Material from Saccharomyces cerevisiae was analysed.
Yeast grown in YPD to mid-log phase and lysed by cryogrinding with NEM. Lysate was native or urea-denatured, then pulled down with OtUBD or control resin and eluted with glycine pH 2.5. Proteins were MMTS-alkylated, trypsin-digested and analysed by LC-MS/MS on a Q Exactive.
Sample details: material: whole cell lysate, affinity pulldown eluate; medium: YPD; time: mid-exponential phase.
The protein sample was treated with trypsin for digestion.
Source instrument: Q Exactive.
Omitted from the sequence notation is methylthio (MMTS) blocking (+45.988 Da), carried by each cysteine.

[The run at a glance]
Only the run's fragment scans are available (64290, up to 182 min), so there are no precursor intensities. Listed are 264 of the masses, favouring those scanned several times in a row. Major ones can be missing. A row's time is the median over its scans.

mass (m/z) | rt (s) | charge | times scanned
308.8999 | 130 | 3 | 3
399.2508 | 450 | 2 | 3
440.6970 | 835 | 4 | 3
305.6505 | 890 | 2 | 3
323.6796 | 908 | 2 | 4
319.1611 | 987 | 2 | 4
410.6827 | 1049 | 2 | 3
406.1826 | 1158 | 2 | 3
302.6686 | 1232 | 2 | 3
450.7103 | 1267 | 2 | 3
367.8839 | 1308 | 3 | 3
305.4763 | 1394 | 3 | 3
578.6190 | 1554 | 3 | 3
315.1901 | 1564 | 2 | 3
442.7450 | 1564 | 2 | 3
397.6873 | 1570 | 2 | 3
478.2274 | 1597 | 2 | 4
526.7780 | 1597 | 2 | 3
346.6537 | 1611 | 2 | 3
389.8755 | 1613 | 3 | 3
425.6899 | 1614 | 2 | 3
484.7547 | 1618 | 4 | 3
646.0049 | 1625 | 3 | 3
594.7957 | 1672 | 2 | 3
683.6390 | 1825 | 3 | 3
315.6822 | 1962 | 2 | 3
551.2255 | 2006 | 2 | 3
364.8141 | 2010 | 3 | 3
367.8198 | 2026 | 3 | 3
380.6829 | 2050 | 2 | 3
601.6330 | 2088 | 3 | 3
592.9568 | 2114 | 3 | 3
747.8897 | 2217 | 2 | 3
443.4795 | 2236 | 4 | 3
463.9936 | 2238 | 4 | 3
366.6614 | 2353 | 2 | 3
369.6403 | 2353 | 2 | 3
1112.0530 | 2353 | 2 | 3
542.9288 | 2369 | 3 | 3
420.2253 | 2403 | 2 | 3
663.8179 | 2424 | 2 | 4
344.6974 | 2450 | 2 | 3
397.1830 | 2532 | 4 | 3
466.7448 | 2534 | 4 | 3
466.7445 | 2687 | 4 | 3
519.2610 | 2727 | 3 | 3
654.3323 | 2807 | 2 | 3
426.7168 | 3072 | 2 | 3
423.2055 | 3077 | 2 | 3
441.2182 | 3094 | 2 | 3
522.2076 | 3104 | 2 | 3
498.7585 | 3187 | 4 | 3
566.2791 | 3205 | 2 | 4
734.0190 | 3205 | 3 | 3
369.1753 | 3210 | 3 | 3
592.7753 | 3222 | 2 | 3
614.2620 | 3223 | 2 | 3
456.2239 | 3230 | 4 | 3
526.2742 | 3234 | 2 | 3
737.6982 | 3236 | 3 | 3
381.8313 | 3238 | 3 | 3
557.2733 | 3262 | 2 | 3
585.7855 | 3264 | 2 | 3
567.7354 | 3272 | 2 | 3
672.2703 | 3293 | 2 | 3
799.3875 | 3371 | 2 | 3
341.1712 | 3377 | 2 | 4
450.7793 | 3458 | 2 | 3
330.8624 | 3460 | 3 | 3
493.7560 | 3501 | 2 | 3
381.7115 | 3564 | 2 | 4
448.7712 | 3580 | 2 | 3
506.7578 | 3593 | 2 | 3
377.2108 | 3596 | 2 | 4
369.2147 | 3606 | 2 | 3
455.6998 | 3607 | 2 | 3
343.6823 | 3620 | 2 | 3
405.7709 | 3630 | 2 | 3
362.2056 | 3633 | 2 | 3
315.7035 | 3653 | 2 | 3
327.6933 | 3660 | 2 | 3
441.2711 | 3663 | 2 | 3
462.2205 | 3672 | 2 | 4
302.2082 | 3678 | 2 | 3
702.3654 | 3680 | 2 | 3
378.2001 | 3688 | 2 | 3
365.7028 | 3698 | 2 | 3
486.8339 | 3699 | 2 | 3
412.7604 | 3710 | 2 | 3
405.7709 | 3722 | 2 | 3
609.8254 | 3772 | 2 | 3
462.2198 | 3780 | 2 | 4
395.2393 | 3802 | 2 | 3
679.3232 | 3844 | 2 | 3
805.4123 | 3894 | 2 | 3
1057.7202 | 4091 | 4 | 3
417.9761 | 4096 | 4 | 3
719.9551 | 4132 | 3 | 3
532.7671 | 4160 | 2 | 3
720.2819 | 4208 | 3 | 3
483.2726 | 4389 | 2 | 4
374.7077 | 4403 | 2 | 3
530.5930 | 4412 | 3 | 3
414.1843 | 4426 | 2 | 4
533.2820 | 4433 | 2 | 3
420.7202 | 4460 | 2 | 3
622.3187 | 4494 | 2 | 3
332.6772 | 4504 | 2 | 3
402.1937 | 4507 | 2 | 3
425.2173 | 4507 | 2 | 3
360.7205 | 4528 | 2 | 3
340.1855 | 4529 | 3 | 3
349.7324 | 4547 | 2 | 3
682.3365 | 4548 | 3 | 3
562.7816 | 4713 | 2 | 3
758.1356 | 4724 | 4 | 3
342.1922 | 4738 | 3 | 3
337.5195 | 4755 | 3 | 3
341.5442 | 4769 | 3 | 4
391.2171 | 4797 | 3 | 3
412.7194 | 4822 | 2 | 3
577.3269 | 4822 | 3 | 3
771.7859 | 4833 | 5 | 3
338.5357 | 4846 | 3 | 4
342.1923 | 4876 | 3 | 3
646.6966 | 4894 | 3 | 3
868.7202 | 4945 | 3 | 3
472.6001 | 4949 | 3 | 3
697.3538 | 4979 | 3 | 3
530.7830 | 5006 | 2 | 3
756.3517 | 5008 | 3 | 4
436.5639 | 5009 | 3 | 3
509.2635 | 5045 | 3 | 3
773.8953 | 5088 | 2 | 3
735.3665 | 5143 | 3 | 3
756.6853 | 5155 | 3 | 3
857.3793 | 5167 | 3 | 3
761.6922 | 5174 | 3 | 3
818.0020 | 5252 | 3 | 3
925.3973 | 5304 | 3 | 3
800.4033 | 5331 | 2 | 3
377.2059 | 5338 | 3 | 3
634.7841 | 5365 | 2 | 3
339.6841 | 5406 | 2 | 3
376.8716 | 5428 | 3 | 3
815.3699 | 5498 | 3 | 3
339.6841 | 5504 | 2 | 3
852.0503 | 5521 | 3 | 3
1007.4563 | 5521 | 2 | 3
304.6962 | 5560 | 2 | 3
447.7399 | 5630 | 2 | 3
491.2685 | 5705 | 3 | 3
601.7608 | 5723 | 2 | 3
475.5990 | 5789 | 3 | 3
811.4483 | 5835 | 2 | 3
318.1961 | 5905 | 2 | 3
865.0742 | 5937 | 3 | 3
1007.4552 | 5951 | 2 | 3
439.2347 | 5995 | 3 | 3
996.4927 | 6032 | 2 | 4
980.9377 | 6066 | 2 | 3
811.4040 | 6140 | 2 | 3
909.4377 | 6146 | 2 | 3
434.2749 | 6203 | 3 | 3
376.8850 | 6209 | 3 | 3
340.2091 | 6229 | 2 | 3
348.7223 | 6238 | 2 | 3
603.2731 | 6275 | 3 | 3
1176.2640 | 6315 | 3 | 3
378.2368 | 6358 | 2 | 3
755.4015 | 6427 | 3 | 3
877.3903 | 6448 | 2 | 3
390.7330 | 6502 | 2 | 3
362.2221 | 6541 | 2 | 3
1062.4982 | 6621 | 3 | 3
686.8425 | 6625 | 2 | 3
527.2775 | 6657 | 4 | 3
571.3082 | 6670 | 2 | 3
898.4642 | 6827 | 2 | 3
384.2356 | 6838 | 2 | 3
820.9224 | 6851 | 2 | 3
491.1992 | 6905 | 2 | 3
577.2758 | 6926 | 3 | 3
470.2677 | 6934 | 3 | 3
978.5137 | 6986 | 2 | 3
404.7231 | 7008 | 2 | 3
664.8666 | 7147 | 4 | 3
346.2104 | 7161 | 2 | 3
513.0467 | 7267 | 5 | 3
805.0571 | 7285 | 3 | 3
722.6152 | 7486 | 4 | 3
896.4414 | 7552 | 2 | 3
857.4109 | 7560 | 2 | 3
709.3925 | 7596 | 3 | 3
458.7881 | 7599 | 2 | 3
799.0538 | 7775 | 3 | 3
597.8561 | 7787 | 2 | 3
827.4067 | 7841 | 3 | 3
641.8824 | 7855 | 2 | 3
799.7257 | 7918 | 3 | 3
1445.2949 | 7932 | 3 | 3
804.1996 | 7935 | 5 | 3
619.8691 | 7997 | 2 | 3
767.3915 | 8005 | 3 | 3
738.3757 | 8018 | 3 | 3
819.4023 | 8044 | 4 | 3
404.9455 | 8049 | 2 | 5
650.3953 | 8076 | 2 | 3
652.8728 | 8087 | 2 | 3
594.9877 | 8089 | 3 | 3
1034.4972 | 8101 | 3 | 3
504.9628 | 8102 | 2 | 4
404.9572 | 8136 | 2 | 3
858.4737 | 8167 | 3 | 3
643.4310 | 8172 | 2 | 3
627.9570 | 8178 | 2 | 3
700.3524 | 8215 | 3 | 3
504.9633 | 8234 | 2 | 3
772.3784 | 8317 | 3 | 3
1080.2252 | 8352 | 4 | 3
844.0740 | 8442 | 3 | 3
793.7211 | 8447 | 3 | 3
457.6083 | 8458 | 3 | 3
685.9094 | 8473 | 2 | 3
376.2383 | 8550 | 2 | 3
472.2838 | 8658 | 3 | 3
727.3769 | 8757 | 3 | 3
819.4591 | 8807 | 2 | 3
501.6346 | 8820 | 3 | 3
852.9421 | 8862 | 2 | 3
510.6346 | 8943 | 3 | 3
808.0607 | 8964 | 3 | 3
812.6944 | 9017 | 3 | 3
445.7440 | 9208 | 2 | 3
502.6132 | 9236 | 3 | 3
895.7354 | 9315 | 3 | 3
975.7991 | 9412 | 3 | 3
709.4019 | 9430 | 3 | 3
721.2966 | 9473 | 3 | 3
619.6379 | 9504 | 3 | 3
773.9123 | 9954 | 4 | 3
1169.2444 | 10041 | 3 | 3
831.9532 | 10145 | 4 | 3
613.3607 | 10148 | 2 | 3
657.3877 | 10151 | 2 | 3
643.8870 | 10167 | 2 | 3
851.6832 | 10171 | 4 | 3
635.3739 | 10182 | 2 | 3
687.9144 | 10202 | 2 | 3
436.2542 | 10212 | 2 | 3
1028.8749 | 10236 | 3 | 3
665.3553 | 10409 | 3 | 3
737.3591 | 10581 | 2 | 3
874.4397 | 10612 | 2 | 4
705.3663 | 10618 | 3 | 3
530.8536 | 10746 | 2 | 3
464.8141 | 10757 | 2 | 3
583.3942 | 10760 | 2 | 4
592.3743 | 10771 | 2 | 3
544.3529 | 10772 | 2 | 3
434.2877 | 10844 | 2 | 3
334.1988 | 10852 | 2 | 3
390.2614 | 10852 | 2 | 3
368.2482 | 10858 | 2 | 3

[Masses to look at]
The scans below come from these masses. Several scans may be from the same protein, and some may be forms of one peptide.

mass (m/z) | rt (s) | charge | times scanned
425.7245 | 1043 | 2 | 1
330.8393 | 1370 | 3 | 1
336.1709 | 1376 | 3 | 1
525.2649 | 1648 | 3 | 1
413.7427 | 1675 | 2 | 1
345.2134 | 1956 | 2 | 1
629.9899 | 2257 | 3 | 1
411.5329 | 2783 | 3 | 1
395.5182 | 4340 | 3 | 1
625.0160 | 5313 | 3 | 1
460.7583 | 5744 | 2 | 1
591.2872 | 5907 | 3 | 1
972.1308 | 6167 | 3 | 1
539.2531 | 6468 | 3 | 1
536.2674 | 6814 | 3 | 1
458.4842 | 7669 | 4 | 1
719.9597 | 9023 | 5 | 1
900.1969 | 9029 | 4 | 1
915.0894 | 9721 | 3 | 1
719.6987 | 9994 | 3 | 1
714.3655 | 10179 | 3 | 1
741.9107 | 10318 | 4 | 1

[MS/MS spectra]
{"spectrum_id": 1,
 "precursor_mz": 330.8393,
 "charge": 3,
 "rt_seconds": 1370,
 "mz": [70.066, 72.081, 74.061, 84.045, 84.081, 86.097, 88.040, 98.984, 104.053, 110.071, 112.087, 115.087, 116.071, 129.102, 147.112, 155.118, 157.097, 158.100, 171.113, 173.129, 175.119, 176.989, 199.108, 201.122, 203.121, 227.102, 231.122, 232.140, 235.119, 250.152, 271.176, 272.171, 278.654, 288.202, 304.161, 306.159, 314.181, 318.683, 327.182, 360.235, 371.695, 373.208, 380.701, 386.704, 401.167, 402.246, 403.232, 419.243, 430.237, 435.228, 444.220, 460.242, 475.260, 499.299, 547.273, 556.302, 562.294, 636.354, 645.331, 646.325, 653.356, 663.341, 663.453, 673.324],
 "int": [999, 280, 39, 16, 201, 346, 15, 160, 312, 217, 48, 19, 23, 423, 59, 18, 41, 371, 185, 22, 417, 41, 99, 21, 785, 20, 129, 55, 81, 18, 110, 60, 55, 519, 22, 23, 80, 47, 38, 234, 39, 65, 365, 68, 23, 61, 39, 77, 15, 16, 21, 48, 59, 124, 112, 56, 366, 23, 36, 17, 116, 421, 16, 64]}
Ion assignments: 175.119 = y1 +R, 232.140 = y2 +G, 360.235 = y3 +K, 475.260 = y4 +D, 562.294 = y5 +S, 663.341 = y6 +T, 380.701 = y7^2 +P, 430.237 = y8^2 +V, 645.331 = y6-H2O, 371.695 = y7-H2O^2, 203.121 = a2, 171.113 = int. PT-CO, 199.108 = int. PT, 401.167 = int. PTSD, 70.066 = immonium P, 72.081 = immonium V, 74.061 = immonium T, 84.081 = immonium K-NH3, 88.040 = immonium D, 104.053 = immonium M, 112.087 = immonium R-NH3
ID: MVPTSDKGR
Conf.: 99%
Also possible: none
Protein: Elongation factor 2 (EFT1, P32324)

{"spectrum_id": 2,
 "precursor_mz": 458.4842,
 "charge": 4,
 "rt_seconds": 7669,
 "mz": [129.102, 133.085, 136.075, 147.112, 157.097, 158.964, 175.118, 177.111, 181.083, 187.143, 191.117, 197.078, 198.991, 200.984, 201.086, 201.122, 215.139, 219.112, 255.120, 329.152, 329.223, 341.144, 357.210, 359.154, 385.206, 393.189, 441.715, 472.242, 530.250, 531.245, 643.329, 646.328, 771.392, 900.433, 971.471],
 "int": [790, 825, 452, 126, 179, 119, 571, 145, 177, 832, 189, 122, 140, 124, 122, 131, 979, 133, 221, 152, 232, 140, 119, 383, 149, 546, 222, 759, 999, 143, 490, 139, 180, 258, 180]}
Ion assignments: 175.118 = y1 +R, 393.189 = y3 +SM, 530.250 = y4 +H, 643.329 = y5 +I, 771.392 = y6 +Q, 900.433 = y7 +E, 971.471 = y8 +A, 359.154 = b3 +DKD, 472.242 = b4 +L, 441.715 = y7-H2O^2, 341.144 = b3-H2O, 191.117 = int. FA-CO, 201.086 = int. AE, 219.112 = int. FA, 357.210 = int. KDL
ID: DKDLLQFAEQIHSMR
Conf.: 99%
Also possible: none
Protein: IML2-like protein YKR018C (YKR018C, P36114) (or a close relative)

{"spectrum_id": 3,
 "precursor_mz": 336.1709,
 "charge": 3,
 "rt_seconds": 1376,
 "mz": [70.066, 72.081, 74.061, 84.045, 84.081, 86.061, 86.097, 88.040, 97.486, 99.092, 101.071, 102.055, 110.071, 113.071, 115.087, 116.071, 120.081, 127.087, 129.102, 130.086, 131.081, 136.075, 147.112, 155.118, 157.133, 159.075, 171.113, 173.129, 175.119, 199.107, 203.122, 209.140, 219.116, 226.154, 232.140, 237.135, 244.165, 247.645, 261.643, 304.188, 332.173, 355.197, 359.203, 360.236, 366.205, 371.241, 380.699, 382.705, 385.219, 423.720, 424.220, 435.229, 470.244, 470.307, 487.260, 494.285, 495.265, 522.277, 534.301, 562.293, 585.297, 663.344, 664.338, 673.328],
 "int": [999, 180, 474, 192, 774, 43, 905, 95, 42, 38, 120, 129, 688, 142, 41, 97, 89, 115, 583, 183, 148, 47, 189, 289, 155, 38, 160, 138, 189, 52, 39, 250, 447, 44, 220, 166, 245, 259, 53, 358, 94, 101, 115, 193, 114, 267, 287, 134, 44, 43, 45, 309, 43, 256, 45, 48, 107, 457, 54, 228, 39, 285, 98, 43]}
Relative to scan 1, this peptide measures about 15.99 Da heavier. Recurring here: scan 1's y1, y2, y3, y5, y6 and y7^2.
Ion assignments: 175.119 = y1 +R, 232.140 = y2 +G, 360.236 = y3 +K, 562.293 = y5 +SD, 663.344 = y6 +T, 332.173 = y6^2, 380.699 = y7^2 +P, 219.116 = a2, 70.066 = immonium P, 72.081 = immonium V, 74.061 = immonium T, 84.081 = immonium K-NH3, 88.040 = immonium D
ID: M[+15.9949]VPTSDKGR
Conf.: 99%
Also possible: none
Protein: Elongation factor 2 (EFT1, P32324)

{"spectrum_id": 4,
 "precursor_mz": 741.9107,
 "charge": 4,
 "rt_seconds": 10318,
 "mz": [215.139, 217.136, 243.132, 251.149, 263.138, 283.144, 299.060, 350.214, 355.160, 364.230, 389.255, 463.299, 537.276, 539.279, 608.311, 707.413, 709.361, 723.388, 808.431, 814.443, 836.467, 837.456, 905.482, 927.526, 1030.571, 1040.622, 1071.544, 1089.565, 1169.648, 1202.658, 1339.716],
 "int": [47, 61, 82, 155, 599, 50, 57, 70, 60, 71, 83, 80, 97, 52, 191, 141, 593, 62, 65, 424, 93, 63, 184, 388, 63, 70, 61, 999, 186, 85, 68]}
Ion assignments: 537.276 = y4, 608.311 = y5 +A, 709.361 = y6 +T, 808.431 = y7 +V, 905.482 = y8 +P, 1089.565 = y10 +PS, 1202.658 = y11 +L, 1339.716 = y12 +H, 389.255 = b3 +KFL, 814.443 = b8, 927.526 = b9 +L, 1040.622 = b10 +L, 1169.648 = b11 +E, 1030.571 = b19^2, 1071.544 = y10-H2O, 215.139 = int. LE-CO, 243.132 = int. LE, 251.149 = int. LH, 355.160 = int. PAAD, 364.230 = int. LHL, 463.299 = int. IVLH, 539.279 = int. PAADAL
ID: KFLPAADALLEMIVLHLPSPVTAQAYR
Conf.: 90%
Also possible: none
Protein: Elongation factor 2 (EFT1, P32324)

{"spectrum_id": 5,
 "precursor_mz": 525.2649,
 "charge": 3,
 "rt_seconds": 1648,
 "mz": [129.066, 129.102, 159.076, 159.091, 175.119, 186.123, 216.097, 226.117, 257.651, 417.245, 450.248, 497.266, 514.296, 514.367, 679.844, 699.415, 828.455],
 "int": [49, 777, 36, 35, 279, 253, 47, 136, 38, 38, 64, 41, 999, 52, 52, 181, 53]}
Ion assignments: 175.119 = y1 +R, 417.245 = y3 +LE, 514.296 = y4 +P, 257.651 = y4^2, 699.415 = y6 +GK, 828.455 = y7 +E, 450.248 = y8^2 +A, 679.844 = y12^2, 216.097 = b2 +TN, 497.266 = y4-NH3, 186.123 = int. GK
ID: TNKDTDAEGKPLER
Conf.: 99%
Also possible: none
Protein: Elongation factor 2 (EFT1, P32324)

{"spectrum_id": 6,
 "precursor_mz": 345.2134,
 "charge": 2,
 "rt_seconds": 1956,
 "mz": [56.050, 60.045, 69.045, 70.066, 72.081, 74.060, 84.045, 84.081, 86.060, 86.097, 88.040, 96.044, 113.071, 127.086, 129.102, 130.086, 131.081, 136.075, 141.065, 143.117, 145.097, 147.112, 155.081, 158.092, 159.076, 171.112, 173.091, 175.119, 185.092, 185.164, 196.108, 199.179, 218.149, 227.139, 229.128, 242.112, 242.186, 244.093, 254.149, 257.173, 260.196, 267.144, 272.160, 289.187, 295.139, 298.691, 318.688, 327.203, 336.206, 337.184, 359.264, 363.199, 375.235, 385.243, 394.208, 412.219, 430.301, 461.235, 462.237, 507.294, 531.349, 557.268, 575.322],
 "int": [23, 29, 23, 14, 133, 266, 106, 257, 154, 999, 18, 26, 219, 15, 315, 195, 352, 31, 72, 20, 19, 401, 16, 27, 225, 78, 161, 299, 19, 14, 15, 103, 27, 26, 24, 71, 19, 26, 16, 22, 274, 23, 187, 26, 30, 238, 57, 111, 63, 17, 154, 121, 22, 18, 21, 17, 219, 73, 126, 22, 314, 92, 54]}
Ion assignments: 147.112 = y1 +K, 260.196 = y2 +L, 359.264 = y3 +V, 430.301 = y4 +A, 531.349 = y5 +T, 159.076 = b2 +GT, 129.102 = y1-H2O, 130.086 = y1-NH3, 242.186 = y2-H2O, 257.173 = y5-H2O^2, 141.065 = b2-H2O, 242.112 = b3-H2O, 412.219 = b5-H2O, 131.081 = a2, 336.206 = parent-H2O^2, 143.117 = int. AV-CO, 145.097 = int. TA-CO, 155.081 = int. TA-H2O, 171.112 = int. AV, 173.091 = int. TA, 254.149 = int. TAV-H2O, 272.160 = int. TAV, 385.243 = int. TAVL, 72.081 = immonium V, 74.060 = immonium T, 84.081 = immonium K-NH3, 86.097 = immonium L/I
ID: GTTAVLK
Conf.: 98%
Also possible: none
Protein: Proteasome subunit beta type-2 (PUP1, P25043)

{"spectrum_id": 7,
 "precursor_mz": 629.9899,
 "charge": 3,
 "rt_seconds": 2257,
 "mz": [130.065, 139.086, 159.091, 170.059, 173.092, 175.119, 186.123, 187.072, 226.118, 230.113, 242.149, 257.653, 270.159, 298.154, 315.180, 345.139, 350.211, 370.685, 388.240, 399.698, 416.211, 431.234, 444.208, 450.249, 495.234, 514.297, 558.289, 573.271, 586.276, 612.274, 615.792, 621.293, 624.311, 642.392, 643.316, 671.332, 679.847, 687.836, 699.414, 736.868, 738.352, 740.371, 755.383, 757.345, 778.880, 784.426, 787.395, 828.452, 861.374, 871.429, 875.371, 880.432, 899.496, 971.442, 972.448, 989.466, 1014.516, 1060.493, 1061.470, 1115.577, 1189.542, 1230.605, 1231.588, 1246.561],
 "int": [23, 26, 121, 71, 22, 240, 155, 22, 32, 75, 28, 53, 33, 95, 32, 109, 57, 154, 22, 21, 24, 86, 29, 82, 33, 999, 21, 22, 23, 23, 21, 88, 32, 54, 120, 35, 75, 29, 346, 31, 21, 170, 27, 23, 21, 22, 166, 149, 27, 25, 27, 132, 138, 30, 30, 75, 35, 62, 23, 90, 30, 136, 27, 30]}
Against scan 5, the neutral mass is about 314.17 Da heavier. The peaks in common include scan 5's y1, y4, y4^2, y6, y7, y8^2 and y12^2.
Ion assignments: 175.119 = y1 +R, 514.297 = y4 +PLE, 257.653 = y4^2, 642.392 = y5 +K, 699.414 = y6 +G, 350.211 = y6^2, 828.452 = y7 +E, 899.496 = y8 +A, 450.249 = y8^2, 1014.516 = y9 +D, 1115.577 = y10 +T, 558.289 = y10^2, 1230.605 = y11 +D, 615.792 = y11^2, 679.847 = y12^2 +K, 736.868 = y13^2 +N, 787.395 = y14^2 +T, 880.432 = y15^2 +W, 315.180 = b2 +KW, 989.466 = b8, 495.234 = b8^2, 1060.493 = b9 +A, 1189.542 = b10 +E, 1246.561 = b11 +G, 687.836 = b12^2 +K, 671.332 = y12-NH3^2, 778.880 = y14-NH3^2, 871.429 = y15-H2O^2, 298.154 = b2-NH3, 755.383 = b6-H2O, 971.442 = b8-H2O, 972.448 = b8-NH3, 586.276 = b10-H2O^2, 388.240 = a3, 624.311 = parent-NH3^3, 186.123 = int. GK, 187.072 = int. DA, 159.091 = immonium W
ID: KWTNKDTDAEGKPLER
Conf.: 99%
Also possible: none
Protein: Elongation factor 2 (EFT1, P32324)

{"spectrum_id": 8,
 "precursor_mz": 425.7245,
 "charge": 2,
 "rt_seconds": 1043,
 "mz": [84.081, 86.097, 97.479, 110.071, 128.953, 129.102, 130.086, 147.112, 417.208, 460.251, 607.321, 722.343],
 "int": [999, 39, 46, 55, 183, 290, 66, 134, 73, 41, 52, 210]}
Ion assignments: 147.112 = y1 +K, 460.251 = y4 +NQA, 607.321 = y5 +F, 722.343 = y6 +D, 129.102 = y1-H2O, 130.086 = y1-NH3, 417.208 = parent-NH3^2, 84.081 = immonium K-NH3
ID: KDFNQAK
Conf.: 99%
Also possible: none
Protein: Small ribosomal subunit protein eS10A (RPS10A, Q08745) (or a close relative)

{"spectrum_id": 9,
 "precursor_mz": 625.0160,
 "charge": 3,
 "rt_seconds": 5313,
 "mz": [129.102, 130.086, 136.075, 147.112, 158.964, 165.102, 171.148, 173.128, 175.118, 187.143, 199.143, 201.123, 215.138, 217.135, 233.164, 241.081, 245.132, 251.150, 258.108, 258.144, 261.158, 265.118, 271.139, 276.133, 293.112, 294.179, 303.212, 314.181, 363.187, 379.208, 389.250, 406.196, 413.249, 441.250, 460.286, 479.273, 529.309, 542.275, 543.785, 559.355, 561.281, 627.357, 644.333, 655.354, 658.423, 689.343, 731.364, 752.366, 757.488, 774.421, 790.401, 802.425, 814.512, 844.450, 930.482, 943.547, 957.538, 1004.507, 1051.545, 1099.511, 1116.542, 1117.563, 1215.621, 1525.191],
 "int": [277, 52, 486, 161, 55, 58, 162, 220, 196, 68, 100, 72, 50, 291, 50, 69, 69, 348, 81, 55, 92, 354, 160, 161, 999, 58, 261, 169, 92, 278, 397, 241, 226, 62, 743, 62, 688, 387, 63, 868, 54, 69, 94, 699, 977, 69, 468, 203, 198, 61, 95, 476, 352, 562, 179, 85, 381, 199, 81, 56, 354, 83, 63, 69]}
Ion assignments: 147.112 = y1 +K, 389.250 = y2 +K[+114.0429], 460.286 = y3 +A, 559.355 = y4 +V, 658.423 = y5 +V, 757.488 = y6 +V, 814.512 = y7 +G, 943.547 = y8 +E, 251.150 = b2 +IH, 379.208 = b3 +Q, 542.275 = b4 +Y, 655.354 = b5 +L, 802.425 = b6 +F, 930.482 = b7 +Q, 1116.542 = b9 +EG, 1215.621 = b10 +V, 129.102 = y1-H2O, 130.086 = y1-NH3, 1099.511 = b9-NH3, 627.357 = a5, 171.148 = int. VV-CO, 199.143 = int. VV, 233.164 = int. LF-CO, 258.108 = int. QE, 261.158 = int. LF, 276.133 = int. FQ, 314.181 = int. AK[+114.0429], 413.249 = int. VAK[+114.0429], 136.075 = immonium Y
ID: IHQYLFQEGVVVAK[+114.0429]K
Conf.: 90%
Also possible: none
Protein: Small ribosomal subunit protein eS10A (RPS10A, Q08745) (or a close relative)

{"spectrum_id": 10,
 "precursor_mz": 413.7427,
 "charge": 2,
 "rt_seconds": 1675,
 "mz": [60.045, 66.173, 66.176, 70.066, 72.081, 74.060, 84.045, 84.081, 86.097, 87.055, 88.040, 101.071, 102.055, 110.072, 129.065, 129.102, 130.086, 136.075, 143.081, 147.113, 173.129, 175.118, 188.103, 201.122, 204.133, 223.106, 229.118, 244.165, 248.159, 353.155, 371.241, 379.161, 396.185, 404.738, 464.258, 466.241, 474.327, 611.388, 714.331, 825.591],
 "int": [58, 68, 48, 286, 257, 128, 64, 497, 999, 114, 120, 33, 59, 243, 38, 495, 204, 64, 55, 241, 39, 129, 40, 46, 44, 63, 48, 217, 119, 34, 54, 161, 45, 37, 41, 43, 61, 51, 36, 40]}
Ion assignments: 147.113 = y1 +K, 248.159 = y2 +T, 474.327 = y4 +LI, 611.388 = y5 +H, 353.155 = b3 +NTH, 466.241 = b4 +L, 129.102 = y1-H2O, 130.086 = y1-NH3, 87.055 = a1, 188.103 = a2, 404.738 = parent-H2O^2, 74.060 = immonium T, 84.081 = immonium K-NH3, 86.097 = immonium L/I, 110.072 = immonium H
ID: NTHLITK
Conf.: 98%
Also possible: none
Protein: Regulator of Ty1 transposition protein 107 (RTT107, P38850)

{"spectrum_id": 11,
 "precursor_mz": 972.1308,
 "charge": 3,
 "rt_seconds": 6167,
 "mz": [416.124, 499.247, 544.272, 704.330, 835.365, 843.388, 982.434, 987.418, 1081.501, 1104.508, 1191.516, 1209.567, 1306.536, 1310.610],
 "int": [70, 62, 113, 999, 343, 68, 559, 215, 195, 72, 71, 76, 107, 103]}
Ion assignments: 704.330 = y7, 835.365 = y8 +M, 982.434 = y9 +F, 1081.501 = y10 +V, 1209.567 = y11 +Q, 1310.610 = y12 +T, 544.272 = b5, 1104.508 = b11, 499.247 = int. PTTAQ
ID: TSQNITSGVDTPTTAQTQVFMPSSGNSR with an M+2 precursor
Conf.: 90%
Also possible: none
Protein: Regulator of Ty1 transposition protein 107 (RTT107, P38850)

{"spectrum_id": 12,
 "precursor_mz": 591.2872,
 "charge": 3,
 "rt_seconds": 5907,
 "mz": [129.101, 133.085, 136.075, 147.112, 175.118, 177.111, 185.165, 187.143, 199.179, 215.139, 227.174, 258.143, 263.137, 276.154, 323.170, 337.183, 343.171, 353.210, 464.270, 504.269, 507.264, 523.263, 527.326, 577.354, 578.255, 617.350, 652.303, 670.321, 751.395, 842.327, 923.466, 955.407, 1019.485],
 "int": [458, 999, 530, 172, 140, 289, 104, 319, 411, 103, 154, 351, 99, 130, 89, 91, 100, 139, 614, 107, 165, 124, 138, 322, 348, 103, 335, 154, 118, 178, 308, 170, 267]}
Ion assignments: 147.112 = y1 +K, 276.154 = y2 +E, 504.269 = y4 +LD, 617.350 = y5 +I, 464.270 = b4, 577.354 = b5 +I, 353.210 = b6^2 +Q, 578.255 = b10^2, 129.101 = y1-H2O, 258.143 = y2-H2O
ID: RLGHIQEGCDILDEK
Conf.: 99%
Also possible: none
Protein: IML2-like protein YKR018C (YKR018C, P36114) (or a close relative)

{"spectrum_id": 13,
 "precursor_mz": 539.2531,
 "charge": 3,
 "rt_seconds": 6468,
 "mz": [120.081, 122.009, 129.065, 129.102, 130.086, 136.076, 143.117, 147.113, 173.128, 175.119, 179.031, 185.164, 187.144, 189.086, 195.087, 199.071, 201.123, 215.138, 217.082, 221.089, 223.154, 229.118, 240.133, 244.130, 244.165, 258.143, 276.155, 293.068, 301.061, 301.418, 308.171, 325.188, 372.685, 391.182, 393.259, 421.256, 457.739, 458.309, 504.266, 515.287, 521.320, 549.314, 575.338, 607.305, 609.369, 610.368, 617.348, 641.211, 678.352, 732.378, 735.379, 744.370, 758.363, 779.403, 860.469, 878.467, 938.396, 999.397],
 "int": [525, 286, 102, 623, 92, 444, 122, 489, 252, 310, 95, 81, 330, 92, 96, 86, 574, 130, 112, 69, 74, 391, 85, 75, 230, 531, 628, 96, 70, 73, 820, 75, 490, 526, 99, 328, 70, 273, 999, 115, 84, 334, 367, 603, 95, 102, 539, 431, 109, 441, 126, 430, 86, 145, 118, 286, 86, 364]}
Against scan 12, the neutral mass is about 156.10 Da lighter. The peaks in common include that scan's y1, y2, y4 and y5. Moved by the same mass: that scan's b4 to 308.171 (b3 here), b5 to 421.256 (b4 here).
Ion assignments: 147.113 = y1 +K, 276.155 = y2 +E, 391.182 = y3 +D, 504.266 = y4 +L, 617.348 = y5 +I, 732.378 = y6 +D, 938.396 = y8 +GC, 308.171 = b3 +LGH, 421.256 = b4 +I, 549.314 = b5 +Q, 678.352 = b6 +E, 735.379 = b7 +G, 999.397 = b9 +CD, 129.102 = y1-H2O, 130.086 = y1-NH3, 258.143 = y2-H2O, 143.117 = a2, 393.259 = a4, 521.320 = a5, 195.087 = int. GH, 201.123 = int. DI-CO, 229.118 = int. DI
ID: LGHIQEGCDILDEK
Conf.: 99%
Also possible: none
Protein: IML2-like protein YKR018C (YKR018C, P36114) (or a close relative)

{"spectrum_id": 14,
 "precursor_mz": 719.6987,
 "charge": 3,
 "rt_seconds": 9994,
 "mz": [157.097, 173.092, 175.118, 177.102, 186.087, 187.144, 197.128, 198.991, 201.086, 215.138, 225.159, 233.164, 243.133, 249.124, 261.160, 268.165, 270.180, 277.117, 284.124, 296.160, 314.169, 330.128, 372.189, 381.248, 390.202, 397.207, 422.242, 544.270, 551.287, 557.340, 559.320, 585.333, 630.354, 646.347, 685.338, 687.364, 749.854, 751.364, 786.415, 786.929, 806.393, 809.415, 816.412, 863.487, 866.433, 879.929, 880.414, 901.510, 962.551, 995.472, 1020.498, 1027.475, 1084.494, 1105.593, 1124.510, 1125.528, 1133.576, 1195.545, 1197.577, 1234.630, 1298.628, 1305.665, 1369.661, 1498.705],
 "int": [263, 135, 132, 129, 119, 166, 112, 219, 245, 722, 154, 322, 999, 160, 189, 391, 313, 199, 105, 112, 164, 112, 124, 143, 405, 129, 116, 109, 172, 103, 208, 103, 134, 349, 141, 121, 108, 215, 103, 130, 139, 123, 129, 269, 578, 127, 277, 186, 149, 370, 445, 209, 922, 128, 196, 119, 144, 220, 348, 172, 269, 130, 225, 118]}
Ion assignments: 422.242 = y3 +M[+15.9949]KK, 551.287 = y4 +E, 751.364 = y6 +AE, 880.414 = y7 +E, 1027.475 = y8 +F, 1084.494 = y9 +G, 1197.577 = y10 +L, 1298.628 = y11 +T, 1369.661 = y12 +A, 685.338 = y12^2, 1498.705 = y13 +E, 749.854 = y13^2, 806.393 = y14^2 +L, 879.929 = y15^2 +F, 157.097 = b2 +GV, 270.180 = b3 +I, 687.364 = y6-CH4SO, 816.412 = y7-CH4SO, 1020.498 = y9-CH4SO, 1133.576 = y10-CH4SO, 1234.630 = y11-CH4SO, 1305.665 = y12-CH4SO, 296.160 = int. LEA-H2O, 314.169 = int. LEA, 330.128 = int. EAE, 372.189 = int. IEF-H2O, 390.202 = int. IEF
ID: GVIEFLEATLGFEAEEM[+15.9949]KK
Conf.: 99%
Also possible: none
Protein: IML2-like protein YKR018C (YKR018C, P36114) (or a close relative)

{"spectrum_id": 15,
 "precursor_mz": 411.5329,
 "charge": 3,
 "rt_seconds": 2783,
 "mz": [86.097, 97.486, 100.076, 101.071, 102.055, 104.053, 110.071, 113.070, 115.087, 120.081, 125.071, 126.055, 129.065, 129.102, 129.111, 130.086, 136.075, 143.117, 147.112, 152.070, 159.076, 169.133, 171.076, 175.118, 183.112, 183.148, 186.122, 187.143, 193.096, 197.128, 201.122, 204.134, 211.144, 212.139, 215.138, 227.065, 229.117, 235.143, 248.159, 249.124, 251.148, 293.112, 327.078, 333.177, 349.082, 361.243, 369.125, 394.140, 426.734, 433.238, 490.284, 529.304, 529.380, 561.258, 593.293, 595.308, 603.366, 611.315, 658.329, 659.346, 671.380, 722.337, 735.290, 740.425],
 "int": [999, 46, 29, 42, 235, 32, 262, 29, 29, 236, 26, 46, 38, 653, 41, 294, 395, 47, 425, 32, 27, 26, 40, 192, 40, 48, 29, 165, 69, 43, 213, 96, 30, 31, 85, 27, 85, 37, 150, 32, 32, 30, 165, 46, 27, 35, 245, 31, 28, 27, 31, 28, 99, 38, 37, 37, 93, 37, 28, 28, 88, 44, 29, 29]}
Ion assignments: 147.112 = y1 +K, 248.159 = y2 +T, 361.243 = y3 +L, 490.284 = y4 +E, 603.366 = y5 +L, 740.425 = y6 +H, 129.102 = y1-H2O, 130.086 = y1-NH3, 171.076 = b2-CH4SO, 86.097 = immonium L/I, 102.055 = immonium E, 104.053 = immonium M, 110.071 = immonium H
ID: M[+15.9949]SEEHLELTK
Conf.: 99%
Also possible: none
Protein: IML2-like protein YKR018C (YKR018C, P36114) (or a close relative)

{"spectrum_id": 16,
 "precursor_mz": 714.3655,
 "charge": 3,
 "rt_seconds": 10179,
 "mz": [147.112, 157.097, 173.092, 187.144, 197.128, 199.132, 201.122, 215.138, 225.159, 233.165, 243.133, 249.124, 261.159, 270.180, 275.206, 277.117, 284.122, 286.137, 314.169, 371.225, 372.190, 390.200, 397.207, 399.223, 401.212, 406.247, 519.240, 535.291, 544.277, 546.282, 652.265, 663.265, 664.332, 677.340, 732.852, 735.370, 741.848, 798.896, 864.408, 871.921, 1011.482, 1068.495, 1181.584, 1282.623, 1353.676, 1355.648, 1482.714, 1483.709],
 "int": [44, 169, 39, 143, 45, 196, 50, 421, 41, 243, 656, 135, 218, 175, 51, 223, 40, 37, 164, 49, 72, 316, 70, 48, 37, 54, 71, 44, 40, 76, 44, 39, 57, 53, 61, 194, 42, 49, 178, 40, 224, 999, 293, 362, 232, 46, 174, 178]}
Relative to scan 14, the neutral mass is about 16.00 Da lighter. Shared peaks include that scan's b2 and b3. Moved by the same mass: scan 14's y3 to 406.247, y4 to 535.291, y6 to 735.370, y7 to 864.408, y8 to 1011.482.
Ion assignments: 147.112 = y1 +K, 275.206 = y2 +K, 406.247 = y3 +M, 535.291 = y4 +E, 664.332 = y5 +E, 735.370 = y6 +A, 864.408 = y7 +E, 1011.482 = y8 +F, 1068.495 = y9 +G, 1181.584 = y10 +L, 1282.623 = y11 +T, 1353.676 = y12 +A, 677.340 = y12^2, 1482.714 = y13 +E, 741.848 = y13^2, 871.921 = y15^2 +FL, 157.097 = b2 +GV, 270.180 = b3 +I, 399.223 = b4 +E, 546.282 = b5 +F, 732.852 = y13-H2O^2, 371.225 = a4, 173.092 = int. AT, 187.144 = int. TL-CO, 197.128 = int. TL-H2O, 215.138 = int. TL, 233.165 = int. FL-CO, 243.133 = int. IE, 249.124 = int. EF-CO, 261.159 = int. FL, 277.117 = int. EF, 314.169 = int. LEA, 372.190 = int. IEF-H2O, 390.200 = int. IEF, 519.240 = int. EFLE, 1483.709 = y13+i
ID: GVIEFLEATLGFEAEEMKK
Conf.: 99%
Also possible: none
Protein: IML2-like protein YKR018C (YKR018C, P36114) (or a close relative)

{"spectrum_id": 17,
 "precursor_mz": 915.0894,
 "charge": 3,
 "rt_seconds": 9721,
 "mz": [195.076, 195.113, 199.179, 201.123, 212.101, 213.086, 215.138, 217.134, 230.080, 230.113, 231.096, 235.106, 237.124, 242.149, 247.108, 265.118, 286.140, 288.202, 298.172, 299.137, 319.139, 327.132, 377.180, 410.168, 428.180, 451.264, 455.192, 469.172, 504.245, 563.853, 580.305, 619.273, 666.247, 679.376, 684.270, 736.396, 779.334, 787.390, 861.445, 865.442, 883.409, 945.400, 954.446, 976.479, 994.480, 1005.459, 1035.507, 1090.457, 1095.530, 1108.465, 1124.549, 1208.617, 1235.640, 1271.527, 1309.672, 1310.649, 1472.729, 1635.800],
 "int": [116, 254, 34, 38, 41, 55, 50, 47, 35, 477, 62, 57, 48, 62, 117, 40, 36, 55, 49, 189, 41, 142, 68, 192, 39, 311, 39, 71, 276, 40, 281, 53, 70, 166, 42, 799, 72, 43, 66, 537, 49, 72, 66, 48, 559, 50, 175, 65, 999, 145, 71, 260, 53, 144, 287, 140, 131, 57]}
Ion assignments: 288.202 = y2 +LR, 451.264 = y3 +Y, 580.305 = y4 +E, 679.376 = y5 +V, 736.396 = y6 +G, 865.442 = y7 +E, 994.480 = y8 +E, 1095.530 = y9 +T, 1208.617 = y10 +L, 1309.672 = y11 +T, 1472.729 = y12 +Y, 1635.800 = y13 +Y, 230.113 = b2 +TQ, 377.180 = b3 +F, 945.400 = b7, 1108.465 = b8 +Y, 1271.527 = b9 +Y, 976.479 = y8-H2O, 212.101 = b2-H2O, 213.086 = b2-NH3, 1090.457 = b8-H2O, 215.138 = int. TL, 231.096 = int. TE, 235.106 = int. FS, 237.124 = int. YT-CO, 247.108 = int. YT-H2O, 265.118 = int. YT, 286.140 = int. EGV, 299.137 = int. YY-CO, 319.139 = int. W[+3.9949]Q, 327.132 = int. YY, 410.168 = int. YYT-H2O, 428.180 = int. YYT, 455.192 = int. QYY
ID: TQFSW[+3.9949]QYYYYTLTEEGVEYLR
Conf.: 85%
Also possible: none
Protein: Small ribosomal subunit protein eS10A (RPS10A, Q08745) (or a close relative)

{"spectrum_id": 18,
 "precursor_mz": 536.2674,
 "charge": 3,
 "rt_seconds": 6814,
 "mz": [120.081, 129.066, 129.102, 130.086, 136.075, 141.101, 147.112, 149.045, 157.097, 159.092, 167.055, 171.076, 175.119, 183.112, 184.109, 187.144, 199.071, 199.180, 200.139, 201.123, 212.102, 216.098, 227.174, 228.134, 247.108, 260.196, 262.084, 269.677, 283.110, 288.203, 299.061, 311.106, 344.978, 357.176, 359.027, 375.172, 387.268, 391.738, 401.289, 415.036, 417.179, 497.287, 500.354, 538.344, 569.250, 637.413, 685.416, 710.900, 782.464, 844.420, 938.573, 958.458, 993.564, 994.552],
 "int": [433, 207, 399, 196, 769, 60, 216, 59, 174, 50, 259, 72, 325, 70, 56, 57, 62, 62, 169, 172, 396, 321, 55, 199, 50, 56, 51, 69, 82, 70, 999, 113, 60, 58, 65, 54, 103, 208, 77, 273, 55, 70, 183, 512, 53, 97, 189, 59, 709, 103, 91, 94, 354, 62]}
Ion assignments: 175.119 = y1 +R, 288.203 = y2 +L, 401.289 = y3 +L, 538.344 = y4 +H, 269.677 = y4^2, 685.416 = y5 +F, 782.464 = y6 +P, 391.738 = y6^2, 993.564 = y8 +PN, 497.287 = y8^2, 216.098 = b2 +TN, 199.071 = b2-NH3, 184.109 = int. PN-CO, 199.180 = int. LL-CO, 212.102 = int. PN, 227.174 = int. LL, 262.084 = int. NM[+15.9949], 283.110 = int. M[+15.9949]Y-CO, 311.106 = int. M[+15.9949]Y, 120.081 = immonium F, 136.075 = immonium Y
ID: TNM[+15.9949]YSPNPFHLLR with an M+1 precursor
Conf.: 99%
Also possible: none
Protein: Regulator of Ty1 transposition protein 107 (RTT107, P38850)

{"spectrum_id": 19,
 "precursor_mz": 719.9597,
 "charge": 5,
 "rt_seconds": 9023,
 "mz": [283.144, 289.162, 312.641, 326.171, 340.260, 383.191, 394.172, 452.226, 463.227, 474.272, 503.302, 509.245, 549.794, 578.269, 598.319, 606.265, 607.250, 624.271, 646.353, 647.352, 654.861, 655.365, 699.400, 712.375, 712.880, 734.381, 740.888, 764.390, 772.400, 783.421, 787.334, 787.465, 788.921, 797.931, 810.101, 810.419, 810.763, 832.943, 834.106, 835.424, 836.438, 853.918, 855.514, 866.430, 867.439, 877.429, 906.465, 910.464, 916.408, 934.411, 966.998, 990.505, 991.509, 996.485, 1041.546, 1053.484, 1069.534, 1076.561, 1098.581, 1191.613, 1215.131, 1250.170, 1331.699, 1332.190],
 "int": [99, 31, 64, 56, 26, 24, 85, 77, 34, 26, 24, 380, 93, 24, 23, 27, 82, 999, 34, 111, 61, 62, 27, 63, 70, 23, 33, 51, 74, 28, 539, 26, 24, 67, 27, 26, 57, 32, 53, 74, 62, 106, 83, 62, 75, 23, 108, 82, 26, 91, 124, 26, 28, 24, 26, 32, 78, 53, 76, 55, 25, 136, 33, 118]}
Ion assignments: 289.162 = y2 +NR, 452.226 = y3 +Y, 509.245 = y4 +G, 624.271 = y5 +N[+0.9840], 312.641 = y5^2, 787.334 = y6 +Y, 394.172 = y6^2, 934.411 = y7 +F, 699.400 = b6, 1098.581 = b10, 549.794 = b10^2, 598.319 = b11^2 +P, 654.861 = b12^2 +L, 712.375 = b13^2 +D, 740.888 = b14^2 +G, 832.943 = b16^2 +IA, 772.400 = b22^3, 810.101 = b23^3 +I, 1250.170 = b24^2 +A, 1331.699 = b25^2 +Y, 991.509 = b27^3 +FY, 607.250 = y5-NH3, 646.353 = b12-NH3^2, 788.921 = b15-NH3^2, 966.998 = b19-NH3^2, 326.171 = int. PLD, 383.191 = int. PLDG, 463.227 = int. PVHE, 647.352 = int. PVHEIA, 655.365 = b12^2+i, 712.880 = b13^2+i
ID: AKKEELGVENPLDGIATSPVHEIAYFYN[+0.9840]GYNR
Conf.: 99%
Also possible: none
Protein: IML2-like protein YKR018C (YKR018C, P36114)

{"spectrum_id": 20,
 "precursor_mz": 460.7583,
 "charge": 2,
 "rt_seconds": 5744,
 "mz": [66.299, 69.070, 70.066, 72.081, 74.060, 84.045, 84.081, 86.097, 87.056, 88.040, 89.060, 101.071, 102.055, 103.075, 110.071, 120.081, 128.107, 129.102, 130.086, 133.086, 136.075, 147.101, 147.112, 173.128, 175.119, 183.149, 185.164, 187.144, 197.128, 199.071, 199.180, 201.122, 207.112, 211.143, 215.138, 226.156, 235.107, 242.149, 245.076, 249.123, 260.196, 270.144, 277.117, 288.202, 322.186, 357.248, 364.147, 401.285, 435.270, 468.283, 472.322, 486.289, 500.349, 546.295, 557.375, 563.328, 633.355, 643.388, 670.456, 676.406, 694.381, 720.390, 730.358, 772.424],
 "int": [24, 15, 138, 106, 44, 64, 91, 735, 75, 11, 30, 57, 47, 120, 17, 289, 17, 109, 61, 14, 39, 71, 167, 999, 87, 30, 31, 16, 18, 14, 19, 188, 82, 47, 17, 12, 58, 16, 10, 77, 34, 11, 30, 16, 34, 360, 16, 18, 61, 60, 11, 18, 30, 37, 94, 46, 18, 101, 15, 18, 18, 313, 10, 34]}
Ion assignments: 147.112 = y1 +K, 260.196 = y2 +L, 357.248 = y3 +P, 486.289 = y4 +E, 633.355 = y5 +F, 720.390 = y6 +S, 201.122 = b2 +SL, 129.102 = y1-H2O, 130.086 = y1-NH3, 468.283 = y4-H2O, 270.144 = b3-H2O, 173.128 = a2, 183.149 = int. PL-CO, 207.112 = int. SF-CO, 211.143 = int. PL, 235.107 = int. SF, 249.123 = int. FE-CO, 277.117 = int. FE, 364.147 = int. SFE, 70.066 = immonium P, 84.045 = immonium E-H2O, 84.081 = immonium K-NH3, 86.097 = immonium L/I, 102.055 = immonium E, 120.081 = immonium F
ID: SLSFEPLK
Conf.: 99%
Also possible: none
Protein: Regulator of Ty1 transposition protein 107 (RTT107, P38850)

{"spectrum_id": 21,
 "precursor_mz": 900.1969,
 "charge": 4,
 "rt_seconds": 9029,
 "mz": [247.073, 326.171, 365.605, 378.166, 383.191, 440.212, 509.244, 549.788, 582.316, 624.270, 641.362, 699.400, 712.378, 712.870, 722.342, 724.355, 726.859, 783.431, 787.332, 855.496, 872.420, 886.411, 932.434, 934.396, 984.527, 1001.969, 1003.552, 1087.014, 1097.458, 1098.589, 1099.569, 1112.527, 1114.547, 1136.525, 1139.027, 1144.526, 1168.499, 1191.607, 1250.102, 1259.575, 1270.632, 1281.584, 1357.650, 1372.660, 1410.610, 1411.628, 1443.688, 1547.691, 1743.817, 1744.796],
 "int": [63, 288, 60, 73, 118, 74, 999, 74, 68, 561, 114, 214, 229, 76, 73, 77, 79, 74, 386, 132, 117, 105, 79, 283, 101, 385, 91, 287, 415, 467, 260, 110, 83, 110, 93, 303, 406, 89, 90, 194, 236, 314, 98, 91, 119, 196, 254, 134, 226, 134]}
Ion assignments: 509.244 = y4, 624.270 = y5 +N[+0.9840], 787.332 = y6 +Y, 934.396 = y7 +F, 1097.458 = y8 +Y, 1168.499 = y9 +A, 1281.584 = y10 +I, 1410.610 = y11 +E, 1547.691 = y12 +H, 1743.817 = y14 +PV, 872.420 = y14^2, 1001.969 = y17^2 +ATS, 1087.014 = y19^2 +GI, 1144.526 = y20^2 +D, 699.400 = b6, 855.496 = b8 +GV, 984.527 = b9 +E, 1098.589 = b10 +N, 549.788 = b10^2, 712.378 = b13^2 +PLD, 326.171 = int. PLD, 383.191 = int. PLDG, 440.212 = int. VENP
ID: AKKEELGVENPLDGIATSPVHEIAYFYN[+0.9840]GYNR with an M+2 precursor
Conf.: 55%
Also possible: none
Protein: IML2-like protein YKR018C (YKR018C, P36114), if the peptide is right

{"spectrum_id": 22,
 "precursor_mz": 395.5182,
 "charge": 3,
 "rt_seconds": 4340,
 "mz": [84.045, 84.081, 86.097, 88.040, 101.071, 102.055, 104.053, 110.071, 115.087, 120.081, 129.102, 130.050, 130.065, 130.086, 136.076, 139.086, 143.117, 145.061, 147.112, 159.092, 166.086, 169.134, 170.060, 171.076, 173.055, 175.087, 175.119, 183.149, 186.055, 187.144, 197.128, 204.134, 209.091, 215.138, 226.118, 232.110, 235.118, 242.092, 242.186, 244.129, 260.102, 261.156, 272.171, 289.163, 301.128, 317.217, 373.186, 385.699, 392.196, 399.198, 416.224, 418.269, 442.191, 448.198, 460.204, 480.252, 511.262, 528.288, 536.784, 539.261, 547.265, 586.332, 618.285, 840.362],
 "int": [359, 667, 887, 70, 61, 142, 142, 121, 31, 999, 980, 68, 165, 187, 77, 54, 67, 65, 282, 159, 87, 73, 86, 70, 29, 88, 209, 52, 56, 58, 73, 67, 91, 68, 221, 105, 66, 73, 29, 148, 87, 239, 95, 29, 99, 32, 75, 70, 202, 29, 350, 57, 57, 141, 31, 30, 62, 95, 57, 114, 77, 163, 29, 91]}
Ion assignments: 147.112 = y1 +K, 261.156 = y2 +N, 392.196 = y3 +M, 539.261 = y4 +F, 840.362 = y6 +DW, 460.204 = b4, 129.102 = y1-H2O, 130.086 = y1-NH3, 244.129 = y2-NH3, 442.191 = b4-H2O, 84.081 = immonium K-NH3, 88.040 = immonium D, 104.053 = immonium M, 120.081 = immonium F, 159.092 = immonium W
ID: TDKDWFMNK
Conf.: 99%
Also possible: none
Protein: Regulator of Ty1 transposition protein 107 (RTT107, P38850)

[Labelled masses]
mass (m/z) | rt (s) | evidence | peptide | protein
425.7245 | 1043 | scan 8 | KDFNQAK | RPS10A (or a close relative)
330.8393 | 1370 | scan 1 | MVPTSDKGR | EFT1
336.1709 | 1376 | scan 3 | M[+15.9949]VPTSDKGR | EFT1
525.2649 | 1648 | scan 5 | TNKDTDAEGKPLER | EFT1
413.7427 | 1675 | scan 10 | NTHLITK | RTT107
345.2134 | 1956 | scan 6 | GTTAVLK | PUP1
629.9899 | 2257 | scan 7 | KWTNKDTDAEGKPLER | EFT1
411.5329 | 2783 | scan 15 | M[+15.9949]SEEHLELTK | YKR018C (or a close relative)
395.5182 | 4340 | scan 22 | TDKDWFMNK | RTT107
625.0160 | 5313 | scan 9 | IHQYLFQEGVVVAK[+114.0429]K | RPS10A (or a close relative)
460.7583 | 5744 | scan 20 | SLSFEPLK | RTT107
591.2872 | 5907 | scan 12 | RLGHIQEGCDILDEK | YKR018C (or a close relative)
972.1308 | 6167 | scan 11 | TSQNITSGVDTPTTAQTQVFMPSSGNSR with an M+2 precursor | RTT107
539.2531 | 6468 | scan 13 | LGHIQEGCDILDEK | YKR018C (or a close relative)
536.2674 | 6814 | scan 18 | TNM[+15.9949]YSPNPFHLLR with an M+1 precursor | RTT107
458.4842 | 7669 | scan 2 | DKDLLQFAEQIHSMR | YKR018C (or a close relative)
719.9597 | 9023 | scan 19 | AKKEELGVENPLDGIATSPVHEIAYFYN[+0.9840]GYNR | YKR018C
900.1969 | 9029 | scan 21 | AKKEELGVENPLDGIATSPVHEIAYFYN[+0.9840]GYNR with an M+2 precursor (uncertain) | YKR018C, if the peptide is right
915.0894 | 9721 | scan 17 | TQFSW[+3.9949]QYYYYTLTEEGVEYLR | RPS10A (or a close relative)
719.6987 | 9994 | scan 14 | GVIEFLEATLGFEAEEM[+15.9949]KK | YKR018C (or a close relative)
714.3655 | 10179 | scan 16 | GVIEFLEATLGFEAEEMKK | YKR018C (or a close relative)
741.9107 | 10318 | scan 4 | KFLPAADALLEMIVLHLPSPVTAQAYR | EFT1

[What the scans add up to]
- Scans 1, 3, 4, 5 and 7: 4 peptides of Elongation factor 2 (EFT1, P32324). These scans cover residues 256-271, 326-352 and 385-393 of its 842 residues.
- Scans 2, 12, 13, 14, 15, 16 and 19: 6 peptides of IML2-like protein YKR018C (YKR018C, P36114). These scans cover residues 73-91, 220-234, 555-596 and 628-642 of its 725 residues. 5 of the peptides could also come from a close relative. Scan 21 may belong here too.
- Scans 8, 9 and 17: 3 peptides of Small ribosomal subunit protein eS10A (RPS10A, Q08745). These scans cover residues 11-31 and 57-77 of its 105 residues. Each could also come from a close relative.
- Scans 10, 11, 18, 20 and 22: 5 peptides of Regulator of Ty1 transposition protein 107 (RTT107, P38850). These scans cover residues 55-63, 111-123, 414-420, 742-769 and 891-898 of its 1070 residues.